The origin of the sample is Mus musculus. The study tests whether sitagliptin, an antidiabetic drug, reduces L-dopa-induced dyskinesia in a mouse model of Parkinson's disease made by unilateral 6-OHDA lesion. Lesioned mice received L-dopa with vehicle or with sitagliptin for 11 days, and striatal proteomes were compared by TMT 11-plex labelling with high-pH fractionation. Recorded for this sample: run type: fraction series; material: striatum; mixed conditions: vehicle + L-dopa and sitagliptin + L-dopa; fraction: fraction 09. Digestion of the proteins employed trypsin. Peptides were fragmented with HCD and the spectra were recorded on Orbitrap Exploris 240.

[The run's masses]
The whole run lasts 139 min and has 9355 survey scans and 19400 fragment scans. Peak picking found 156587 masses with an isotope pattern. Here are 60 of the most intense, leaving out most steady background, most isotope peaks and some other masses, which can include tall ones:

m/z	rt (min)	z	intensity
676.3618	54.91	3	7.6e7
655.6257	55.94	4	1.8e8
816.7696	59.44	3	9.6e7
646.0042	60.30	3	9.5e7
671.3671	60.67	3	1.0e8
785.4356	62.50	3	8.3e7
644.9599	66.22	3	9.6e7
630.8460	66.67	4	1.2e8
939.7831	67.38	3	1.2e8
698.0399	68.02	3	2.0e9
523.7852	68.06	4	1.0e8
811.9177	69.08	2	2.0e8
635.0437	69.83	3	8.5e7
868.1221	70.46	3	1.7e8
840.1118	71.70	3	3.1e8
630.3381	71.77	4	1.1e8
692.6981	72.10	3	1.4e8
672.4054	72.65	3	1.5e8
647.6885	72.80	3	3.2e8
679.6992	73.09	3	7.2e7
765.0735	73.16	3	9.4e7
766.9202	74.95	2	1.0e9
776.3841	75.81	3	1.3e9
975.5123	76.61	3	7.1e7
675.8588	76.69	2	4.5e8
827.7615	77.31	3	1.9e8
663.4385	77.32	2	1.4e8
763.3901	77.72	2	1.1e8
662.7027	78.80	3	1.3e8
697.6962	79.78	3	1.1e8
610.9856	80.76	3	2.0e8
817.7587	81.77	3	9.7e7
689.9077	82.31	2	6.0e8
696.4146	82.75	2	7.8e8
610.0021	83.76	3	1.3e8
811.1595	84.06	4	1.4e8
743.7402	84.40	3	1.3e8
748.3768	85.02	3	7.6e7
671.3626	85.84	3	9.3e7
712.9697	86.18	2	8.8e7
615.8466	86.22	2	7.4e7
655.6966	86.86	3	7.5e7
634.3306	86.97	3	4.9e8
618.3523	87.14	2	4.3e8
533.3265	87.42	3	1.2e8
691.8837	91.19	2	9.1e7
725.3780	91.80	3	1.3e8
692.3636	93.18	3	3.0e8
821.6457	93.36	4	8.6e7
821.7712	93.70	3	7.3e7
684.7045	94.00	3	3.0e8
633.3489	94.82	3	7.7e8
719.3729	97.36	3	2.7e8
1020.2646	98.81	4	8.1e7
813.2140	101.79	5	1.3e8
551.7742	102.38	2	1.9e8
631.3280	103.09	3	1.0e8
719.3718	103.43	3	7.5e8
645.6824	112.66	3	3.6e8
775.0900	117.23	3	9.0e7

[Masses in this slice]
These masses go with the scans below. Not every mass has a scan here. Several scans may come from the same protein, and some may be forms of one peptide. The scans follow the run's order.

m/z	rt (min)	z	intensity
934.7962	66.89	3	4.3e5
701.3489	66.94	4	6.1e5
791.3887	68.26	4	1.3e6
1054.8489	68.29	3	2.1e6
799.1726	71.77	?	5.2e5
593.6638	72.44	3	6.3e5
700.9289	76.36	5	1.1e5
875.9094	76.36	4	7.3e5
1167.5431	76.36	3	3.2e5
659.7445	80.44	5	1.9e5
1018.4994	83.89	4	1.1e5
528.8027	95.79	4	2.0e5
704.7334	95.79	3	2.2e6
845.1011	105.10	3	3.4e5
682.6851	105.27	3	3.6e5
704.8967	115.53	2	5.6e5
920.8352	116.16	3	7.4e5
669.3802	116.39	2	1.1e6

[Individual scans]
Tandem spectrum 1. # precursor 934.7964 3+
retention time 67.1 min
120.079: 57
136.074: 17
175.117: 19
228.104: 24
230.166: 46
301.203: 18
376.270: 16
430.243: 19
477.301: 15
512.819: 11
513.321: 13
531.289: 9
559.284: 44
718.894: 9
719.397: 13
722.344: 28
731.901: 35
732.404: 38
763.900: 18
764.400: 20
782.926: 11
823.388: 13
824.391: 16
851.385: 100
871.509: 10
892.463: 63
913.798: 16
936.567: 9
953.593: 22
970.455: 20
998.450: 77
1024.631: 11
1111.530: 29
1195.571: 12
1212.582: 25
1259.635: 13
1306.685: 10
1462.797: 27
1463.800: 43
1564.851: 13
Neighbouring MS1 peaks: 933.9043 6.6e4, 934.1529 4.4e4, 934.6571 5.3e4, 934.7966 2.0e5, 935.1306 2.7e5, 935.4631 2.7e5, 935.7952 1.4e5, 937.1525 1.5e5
Identified fragments: 175.117 = y1; 301.203 = b1; 430.243 = b2; 559.284 = b3; 722.344 = b4; 851.385 = b5; 998.450 = b6; 1111.530 = b7; 1212.582 = b8; 953.593 = y7-CH4SO; 1024.631 = y8-CH4SO; 531.289 = a3; 823.388 = a5; 970.455 = a6; 120.079 = immonium F; 136.074 = immonium Y; 230.166 = cleaved tag
Hits:
1. (+229.16)-AEEYEFLTPM(+15.99)EEAPK(+229.16)GM(+15.99)LAR, probability 90%

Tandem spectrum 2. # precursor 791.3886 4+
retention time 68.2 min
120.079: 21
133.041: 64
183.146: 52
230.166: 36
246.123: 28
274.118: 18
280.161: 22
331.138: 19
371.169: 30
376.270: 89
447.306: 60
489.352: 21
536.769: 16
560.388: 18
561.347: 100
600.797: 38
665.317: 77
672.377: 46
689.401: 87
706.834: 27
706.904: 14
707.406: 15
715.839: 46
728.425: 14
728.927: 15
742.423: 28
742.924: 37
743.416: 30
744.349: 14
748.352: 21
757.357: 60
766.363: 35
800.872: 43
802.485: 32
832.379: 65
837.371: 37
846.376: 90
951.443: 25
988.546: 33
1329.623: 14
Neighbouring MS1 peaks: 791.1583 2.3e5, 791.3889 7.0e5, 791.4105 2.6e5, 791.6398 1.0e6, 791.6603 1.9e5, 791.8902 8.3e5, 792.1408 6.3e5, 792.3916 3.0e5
Identified fragments: 376.270 = y1; 447.306 = y2; 561.347 = y3; 689.401 = y4; 802.485 = y5; 988.546 = y7; 743.416 = b4; 536.769 = b7 2+; 600.797 = b8 2+; 1329.623 = b9; 665.317 = b9 2+; 715.839 = b10 2+; 766.363 = b11 2+; 846.376 = b12 2+; 951.443 = b14 2+; 672.377 = y4-NH3; 706.834 = b10-H2O 2+; 757.357 = b11-H2O 2+; 837.371 = b12-H2O 2+; 246.123 = int IC(+57.02)-CO; 274.118 = int IC(+57.02); 331.138 = int C(+57.02)LG; 371.169 = int C(+57.02)PI; 133.041 = immonium C(cam); 230.166 = cleaved tag
Hits:
1. (+229.16)-LREDAEEQETTC(+57.02)PIC(+57.02)LGEIQNAK(+229.16), probability 99%

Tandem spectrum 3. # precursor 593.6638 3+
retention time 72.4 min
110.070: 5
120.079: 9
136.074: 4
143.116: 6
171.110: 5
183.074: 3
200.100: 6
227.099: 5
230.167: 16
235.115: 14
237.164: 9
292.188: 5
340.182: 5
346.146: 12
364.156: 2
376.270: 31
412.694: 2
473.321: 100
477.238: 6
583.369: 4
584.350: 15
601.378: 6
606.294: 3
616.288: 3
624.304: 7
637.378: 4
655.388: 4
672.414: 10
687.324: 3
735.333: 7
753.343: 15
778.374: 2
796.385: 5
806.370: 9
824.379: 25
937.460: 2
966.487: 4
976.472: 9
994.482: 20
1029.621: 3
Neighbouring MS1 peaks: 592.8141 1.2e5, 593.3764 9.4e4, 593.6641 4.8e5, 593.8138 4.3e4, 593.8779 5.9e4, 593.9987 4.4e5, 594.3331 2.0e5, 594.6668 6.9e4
Identified fragments: 376.270 = y1; 473.321 = y2; 237.164 = y2 2+; 601.378 = y3; 672.414 = y4; 235.115 = b2; 364.156 = b3; 477.238 = b4; 624.304 = b5; 753.343 = b6; 824.379 = b7; 412.694 = b7 2+; 937.460 = b8; 994.482 = b9; 583.369 = y3-H2O; 584.350 = y3-NH3; 655.388 = y4-NH3; 346.146 = b3-H2O; 606.294 = b5-H2O; 735.333 = b6-H2O; 806.370 = b7-H2O; 976.472 = b9-H2O; 796.385 = a7; 966.487 = a9; 143.116 = int LG-CO; 171.110 = int LG; 200.100 = int AQ; 227.099 = int PE; 340.182 = int PEL; 616.288 = int PELFE; 687.324 = int PELFEA; 110.070 = immonium H; 120.079 = immonium F; 230.167 = cleaved tag
Hits:
1. HPELFEALGIAQPK(+229.16), probability 99%

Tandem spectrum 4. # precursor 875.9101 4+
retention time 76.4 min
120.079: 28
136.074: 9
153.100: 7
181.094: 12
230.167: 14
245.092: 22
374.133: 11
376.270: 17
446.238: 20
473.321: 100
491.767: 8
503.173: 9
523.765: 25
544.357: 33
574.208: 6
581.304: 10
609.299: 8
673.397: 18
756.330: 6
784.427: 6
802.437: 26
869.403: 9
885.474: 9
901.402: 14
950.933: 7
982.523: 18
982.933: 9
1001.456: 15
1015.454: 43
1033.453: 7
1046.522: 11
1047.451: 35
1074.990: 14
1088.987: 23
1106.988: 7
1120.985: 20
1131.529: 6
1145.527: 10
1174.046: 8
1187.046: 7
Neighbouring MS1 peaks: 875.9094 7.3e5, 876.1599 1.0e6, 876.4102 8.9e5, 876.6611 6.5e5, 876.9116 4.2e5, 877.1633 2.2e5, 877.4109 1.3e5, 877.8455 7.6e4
Identified fragments: 376.270 = y1; 473.321 = y2; 544.357 = y3; 673.397 = y4; 802.437 = y5; 1046.522 = y7; 523.765 = y7 2+; 446.238 = b2; 609.299 = b3; 756.330 = b4; 901.402 = b14 2+; 982.933 = b15 2+; 1047.451 = b16 2+; 1120.985 = b17 2+; 784.427 = y5-H2O; 885.474 = y6-CH4SO; 982.523 = y7-CH4SO; 491.767 = y7-CH4SO 2+; 581.304 = a3; 245.092 = int PM(+15.99); 374.133 = int PM(+15.99)E; 503.173 = int PM(+15.99)EE; 574.208 = int PM(+15.99)EEA; 120.079 = immonium F; 136.074 = immonium Y; 230.167 = cleaved tag
Hits:
1. (+229.16)-TDYM(+15.99)VGSYGPRAEEYEFLTPM(+15.99)EEAPK(+229.16), probability 99%

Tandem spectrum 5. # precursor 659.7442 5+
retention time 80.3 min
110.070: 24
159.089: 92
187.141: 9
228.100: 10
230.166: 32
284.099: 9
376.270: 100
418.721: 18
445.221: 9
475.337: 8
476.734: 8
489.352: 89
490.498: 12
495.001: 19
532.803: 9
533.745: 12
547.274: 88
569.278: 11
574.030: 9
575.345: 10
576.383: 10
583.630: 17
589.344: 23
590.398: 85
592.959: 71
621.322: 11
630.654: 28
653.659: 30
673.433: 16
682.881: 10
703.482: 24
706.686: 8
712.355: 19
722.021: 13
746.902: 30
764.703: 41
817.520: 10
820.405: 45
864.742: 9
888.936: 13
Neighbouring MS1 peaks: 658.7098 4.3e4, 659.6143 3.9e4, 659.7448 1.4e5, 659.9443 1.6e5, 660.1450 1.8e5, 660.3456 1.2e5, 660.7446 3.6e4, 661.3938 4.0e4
Identified fragments: 376.270 = y1; 489.352 = y2; 590.398 = y3; 703.482 = y4; 817.520 = y5; 418.721 = b5 2+; 533.745 = b7 2+; 820.405 = b10 2+; 547.274 = b10 3+; 888.936 = b11 2+; 592.959 = b11 3+; 630.654 = b12 3+; 764.703 = b15 3+; 864.742 = b17 3+; 110.070 = immonium H; 159.089 = immonium W; 230.166 = cleaved tag
Hits:
1. (+229.16)-SRFTDDDK(+229.16)TDHLSWEWNLTIK(+229.16), probability 99%

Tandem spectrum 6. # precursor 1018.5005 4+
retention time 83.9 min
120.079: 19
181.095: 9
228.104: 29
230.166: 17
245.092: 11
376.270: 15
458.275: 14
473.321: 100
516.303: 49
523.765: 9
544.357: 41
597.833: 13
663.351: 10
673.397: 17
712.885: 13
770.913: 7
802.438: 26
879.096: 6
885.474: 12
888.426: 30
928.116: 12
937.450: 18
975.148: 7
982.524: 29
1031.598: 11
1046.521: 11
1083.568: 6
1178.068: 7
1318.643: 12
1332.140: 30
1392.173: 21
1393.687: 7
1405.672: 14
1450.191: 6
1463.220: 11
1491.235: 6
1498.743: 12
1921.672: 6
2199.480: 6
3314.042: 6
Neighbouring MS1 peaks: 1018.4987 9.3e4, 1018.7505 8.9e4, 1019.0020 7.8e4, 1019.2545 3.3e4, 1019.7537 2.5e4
Identified fragments: 376.270 = y1; 473.321 = y2; 544.357 = y3; 673.397 = y4; 802.438 = y5; 1046.521 = y7; 523.765 = y7 2+; 458.275 = b2; 1031.598 = b5; 516.303 = b5 2+; 597.833 = b6 2+; 663.351 = b7 2+; 712.885 = b8 2+; 1332.140 = b19 2+; 888.426 = b19 3+; 1405.672 = b20 2+; 937.450 = b20 3+; 975.148 = b21 3+; 885.474 = y6-CH4SO; 982.524 = y7-CH4SO; 1083.568 = y8-CH4SO; 245.092 = int PM(+15.99); 120.079 = immonium F; 230.166 = cleaved tag
Hits:
1. (+229.16)-IDK(+229.16)TDYMVGSYGPRAEEYEFLTPM(+15.99)EEAPK(+229.16) isolated at M+1, probability 95%

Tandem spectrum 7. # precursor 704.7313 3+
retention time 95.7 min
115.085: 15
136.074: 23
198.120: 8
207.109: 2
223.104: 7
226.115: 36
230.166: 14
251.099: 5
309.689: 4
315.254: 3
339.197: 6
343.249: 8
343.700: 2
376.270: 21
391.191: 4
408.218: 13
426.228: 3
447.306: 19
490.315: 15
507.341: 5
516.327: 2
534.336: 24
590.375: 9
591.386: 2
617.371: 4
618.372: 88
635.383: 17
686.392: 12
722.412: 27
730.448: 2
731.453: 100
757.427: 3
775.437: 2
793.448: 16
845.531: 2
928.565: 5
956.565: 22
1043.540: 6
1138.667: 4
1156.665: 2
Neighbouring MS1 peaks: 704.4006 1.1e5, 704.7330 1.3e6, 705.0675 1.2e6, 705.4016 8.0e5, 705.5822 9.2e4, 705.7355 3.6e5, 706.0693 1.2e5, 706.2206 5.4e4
Identified fragments: 376.270 = y1; 447.306 = y2; 534.336 = y3; 635.383 = y4; 722.412 = y5; 793.448 = y6; 1043.540 = y8; 343.249 = b1; 490.315 = b2; 618.372 = b3; 731.453 = b4; 956.565 = b6; 1156.665 = b8; 516.327 = y3-H2O; 617.371 = y4-H2O; 775.437 = y6-H2O; 1138.667 = b8-H2O; 315.254 = a1; 590.375 = a3; 928.565 = a6; 198.120 = int PQ-CO; 223.104 = int SY-CO; 226.115 = int PQ; 251.099 = int SY; 339.197 = int QIP; 426.228 = int PQIS; 136.074 = immonium Y; 230.166 = cleaved tag
Hits:
1. (+229.16)-LFQIPQISYASTSAK(+229.16), probability 99%

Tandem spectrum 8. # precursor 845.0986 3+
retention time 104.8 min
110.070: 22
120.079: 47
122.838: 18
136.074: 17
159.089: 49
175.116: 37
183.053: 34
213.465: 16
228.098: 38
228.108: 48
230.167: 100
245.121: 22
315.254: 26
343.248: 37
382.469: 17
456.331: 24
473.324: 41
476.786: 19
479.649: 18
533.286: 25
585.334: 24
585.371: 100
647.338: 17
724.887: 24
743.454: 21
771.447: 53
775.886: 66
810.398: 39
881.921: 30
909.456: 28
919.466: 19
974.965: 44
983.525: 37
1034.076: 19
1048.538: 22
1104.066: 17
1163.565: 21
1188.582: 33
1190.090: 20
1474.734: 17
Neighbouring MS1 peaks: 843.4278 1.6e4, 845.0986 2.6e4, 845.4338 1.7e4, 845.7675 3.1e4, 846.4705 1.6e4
Identified fragments: 175.116 = y1; 810.398 = y7; 909.456 = y8; 533.286 = y9 2+; 647.338 = y11 2+; 775.886 = y13 2+; 881.921 = y15 2+; 974.965 = y16 2+; 343.248 = b1; 456.331 = b2; 585.371 = b3; 771.447 = b4; 983.525 = b6; 919.466 = b13 2+; 245.121 = y2-NH3; 1048.538 = y9-NH3; 1163.565 = y10-NH3; 315.254 = a1; 743.454 = a4; 120.079 = immonium F; 159.089 = immonium W; 230.167 = cleaved tag
Hits:
1. (+229.16)-LLEWPDQELDRVNSFLSSR, probability 99%

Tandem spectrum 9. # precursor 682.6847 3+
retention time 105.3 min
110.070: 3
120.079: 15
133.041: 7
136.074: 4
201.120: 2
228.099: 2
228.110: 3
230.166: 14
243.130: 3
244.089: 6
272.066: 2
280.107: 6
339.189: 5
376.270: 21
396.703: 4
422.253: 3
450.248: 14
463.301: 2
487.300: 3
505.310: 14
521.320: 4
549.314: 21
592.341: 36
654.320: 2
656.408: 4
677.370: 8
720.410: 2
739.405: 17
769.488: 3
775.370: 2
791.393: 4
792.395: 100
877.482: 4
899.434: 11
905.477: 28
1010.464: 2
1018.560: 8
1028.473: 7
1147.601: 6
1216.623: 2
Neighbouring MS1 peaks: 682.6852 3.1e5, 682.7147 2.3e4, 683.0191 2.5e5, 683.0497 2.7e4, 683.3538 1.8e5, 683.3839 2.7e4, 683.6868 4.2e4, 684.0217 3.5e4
Identified fragments: 376.270 = y1; 505.310 = y2; 592.341 = y3; 739.405 = y4; 899.434 = y5; 1028.473 = y6; 450.248 = b2; 549.314 = b3; 677.370 = b4; 792.395 = b5; 905.477 = b6; 1018.560 = b7; 1147.601 = b8; 487.300 = y2-H2O; 1010.464 = y6-H2O; 775.370 = b5-NH3; 422.253 = a2; 521.320 = a3; 877.482 = a6; 243.130 = int LE; 244.089 = int QD; 120.079 = immonium F; 133.041 = immonium C(cam); 136.074 = immonium Y; 230.166 = cleaved tag
Hits:
1. (+229.16)-GYVQDLLEC(+57.02)FSEK(+229.16), probability 99%

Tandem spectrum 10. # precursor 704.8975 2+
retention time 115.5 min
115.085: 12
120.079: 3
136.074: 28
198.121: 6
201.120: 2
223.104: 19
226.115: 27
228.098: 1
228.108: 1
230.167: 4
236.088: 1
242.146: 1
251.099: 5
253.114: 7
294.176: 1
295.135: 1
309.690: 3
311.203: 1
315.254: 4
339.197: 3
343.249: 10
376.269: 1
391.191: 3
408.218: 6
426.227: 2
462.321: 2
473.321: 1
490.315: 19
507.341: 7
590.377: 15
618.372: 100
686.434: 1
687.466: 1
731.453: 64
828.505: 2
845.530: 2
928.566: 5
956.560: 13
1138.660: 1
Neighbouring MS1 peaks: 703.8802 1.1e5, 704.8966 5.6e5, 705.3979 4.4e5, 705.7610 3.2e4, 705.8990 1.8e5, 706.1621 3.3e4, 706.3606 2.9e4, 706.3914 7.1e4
Relative to scan 7, this peptide measures about 703.39 Da lighter. Shared peaks include that scan's b1, b2, b3, b4 and b6.
Identified fragments: 253.114 = y2; 343.249 = b1; 490.315 = b2; 618.372 = b3; 731.453 = b4; 828.505 = b5; 956.560 = b6; 1138.660 = b8-H2O; 315.254 = a1; 462.321 = a2; 590.377 = a3; 928.566 = a6; 198.121 = int PQ-CO; 201.120 = int IS; 223.104 = int SY-CO; 226.115 = int PQ; 242.146 = int QI; 251.099 = int SY; 339.197 = int QIP; 426.227 = int PQIS; 120.079 = immonium F; 136.074 = immonium Y; 230.167 = cleaved tag
Hits:
1. (+229.16)-LFQIPQISYA, probability 99%

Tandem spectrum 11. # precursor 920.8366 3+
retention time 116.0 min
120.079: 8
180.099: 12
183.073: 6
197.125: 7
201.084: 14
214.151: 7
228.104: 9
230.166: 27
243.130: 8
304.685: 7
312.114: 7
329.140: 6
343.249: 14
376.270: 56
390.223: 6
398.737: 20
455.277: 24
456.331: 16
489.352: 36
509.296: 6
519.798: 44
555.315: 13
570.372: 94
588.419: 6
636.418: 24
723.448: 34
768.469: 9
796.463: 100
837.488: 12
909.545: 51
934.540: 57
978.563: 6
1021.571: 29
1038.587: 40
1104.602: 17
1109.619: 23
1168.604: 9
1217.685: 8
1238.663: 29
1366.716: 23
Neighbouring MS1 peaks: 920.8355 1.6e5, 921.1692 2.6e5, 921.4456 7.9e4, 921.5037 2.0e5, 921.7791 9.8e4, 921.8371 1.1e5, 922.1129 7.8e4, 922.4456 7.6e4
Identified fragments: 376.270 = y1; 489.352 = y2; 636.418 = y3; 723.448 = y4; 837.488 = y5; 934.540 = y6; 1021.571 = y7; 1168.604 = y8; 343.249 = b1; 456.331 = b2; 570.372 = b3; 796.463 = b5; 909.545 = b6; 1038.587 = b7; 1109.619 = b8; 1238.663 = b9; 1366.716 = b10; 1104.602 = y8-CH4SO; 1217.685 = y9-CH4SO; 768.469 = a5; 183.073 = int EA-H2O; 201.084 = int EA; 243.130 = int EI; 329.140 = int AEQ; 120.079 = immonium F; 230.166 = cleaved tag
Hits:
1. (+229.16)-LLNPEIEAEQILM(+15.99)SPNSFIK(+229.16), probability 99%

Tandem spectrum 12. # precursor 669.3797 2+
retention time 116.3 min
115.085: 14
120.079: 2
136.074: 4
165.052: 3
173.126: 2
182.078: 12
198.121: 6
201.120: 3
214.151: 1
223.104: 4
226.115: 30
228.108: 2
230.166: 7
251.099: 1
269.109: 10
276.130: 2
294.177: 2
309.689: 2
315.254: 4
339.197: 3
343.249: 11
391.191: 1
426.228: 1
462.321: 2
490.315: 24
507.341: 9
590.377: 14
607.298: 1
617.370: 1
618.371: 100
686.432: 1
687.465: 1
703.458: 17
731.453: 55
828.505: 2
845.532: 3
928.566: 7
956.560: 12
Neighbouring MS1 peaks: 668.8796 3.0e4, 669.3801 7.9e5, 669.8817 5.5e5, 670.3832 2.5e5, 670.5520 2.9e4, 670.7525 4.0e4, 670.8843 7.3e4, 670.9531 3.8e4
Compared with scan 10, this peptide measures about 71.04 Da lighter. The peaks in common include scan 10's b1, b2, b3, b4, b5 and b6. Shifted by that mass: scan 10's y2 to 182.078 (y1 here).
Identified fragments: 182.078 = y1; 269.109 = y2; 607.298 = y5; 343.249 = b1; 490.315 = b2; 618.371 = b3; 731.453 = b4; 828.505 = b5; 956.560 = b6; 251.099 = y2-H2O; 315.254 = a1; 462.321 = a2; 590.377 = a3; 703.458 = a4; 928.566 = a6; 173.126 = int IS-CO; 198.121 = int PQ-CO; 201.120 = int IS; 226.115 = int PQ; 276.130 = int FQ; 339.197 = int QIP; 426.228 = int PQIS; 120.079 = immonium F; 136.074 = immonium Y; 230.166 = cleaved tag
Hits:
1. (+229.16)-LFQIPQISY, probability 99%

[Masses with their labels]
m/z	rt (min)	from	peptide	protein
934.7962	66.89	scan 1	(+229.16)-AEEYEFLTPM(+15.99)EEAPK(+229.16)GM(+15.99)LAR	Arhgdia
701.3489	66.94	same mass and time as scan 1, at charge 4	(+229.16)-AEEYEFLTPM(+15.99)EEAPK(+229.16)GM(+15.99)LAR	Arhgdia
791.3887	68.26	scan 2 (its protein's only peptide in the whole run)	(+229.16)-LREDAEEQETTC(+57.02)PIC(+57.02)LGEIQNAK(+229.16)	Dtx3 (rests on one peptide)
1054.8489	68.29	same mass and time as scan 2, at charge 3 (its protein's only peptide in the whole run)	(+229.16)-LREDAEEQETTC(+57.02)PIC(+57.02)LGEIQNAK(+229.16)	Dtx3 (rests on one peptide)
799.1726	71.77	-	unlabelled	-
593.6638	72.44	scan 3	HPELFEALGIAQPK(+229.16)	Psmc5
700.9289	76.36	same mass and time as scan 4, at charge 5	(+229.16)-TDYM(+15.99)VGSYGPRAEEYEFLTPM(+15.99)EEAPK(+229.16)	Arhgdia
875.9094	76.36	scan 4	(+229.16)-TDYM(+15.99)VGSYGPRAEEYEFLTPM(+15.99)EEAPK(+229.16)	Arhgdia
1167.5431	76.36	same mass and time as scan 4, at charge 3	(+229.16)-TDYM(+15.99)VGSYGPRAEEYEFLTPM(+15.99)EEAPK(+229.16)	Arhgdia
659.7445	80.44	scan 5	(+229.16)-SRFTDDDK(+229.16)TDHLSWEWNLTIK(+229.16)	Arhgdia
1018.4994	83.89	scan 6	(+229.16)-IDK(+229.16)TDYMVGSYGPRAEEYEFLTPM(+15.99)EEAPK(+229.16) isolated at M+1	Arhgdia
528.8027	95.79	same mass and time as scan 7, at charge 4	(+229.16)-LFQIPQISYASTSAK(+229.16)	Grm3 (or a close relative)
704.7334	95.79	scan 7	(+229.16)-LFQIPQISYASTSAK(+229.16)	Grm3 (or a close relative)
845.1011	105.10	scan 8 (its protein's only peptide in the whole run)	(+229.16)-LLEWPDQELDRVNSFLSSR	Fam193b (rests on one peptide)
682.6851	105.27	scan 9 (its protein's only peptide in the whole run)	(+229.16)-GYVQDLLEC(+57.02)FSEK(+229.16)	Paxbp1 (rests on one peptide)
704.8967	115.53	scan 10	(+229.16)-LFQIPQISYA	Grm3 (or a close relative)
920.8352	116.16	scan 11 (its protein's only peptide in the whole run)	(+229.16)-LLNPEIEAEQILM(+15.99)SPNSFIK(+229.16)	Nup210 (rests on one peptide)
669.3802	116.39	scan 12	(+229.16)-LFQIPQISY	Grm3 (or a close relative)

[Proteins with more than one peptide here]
- Scans 1, 4, 5 and 6: 4 peptides of Rho GDP-dissociation inhibitor 1 (Arhgdia, Q99PT1). These scans cover residues 139-172 and 179-199 of its 204 residues.
- Scans 7, 10 and 12: 3 peptides of Metabotropic glutamate receptor 3 (Grm3, Q9QYS2). These scans cover residues 163-177 of its 879 residues. Each could also come from a close relative.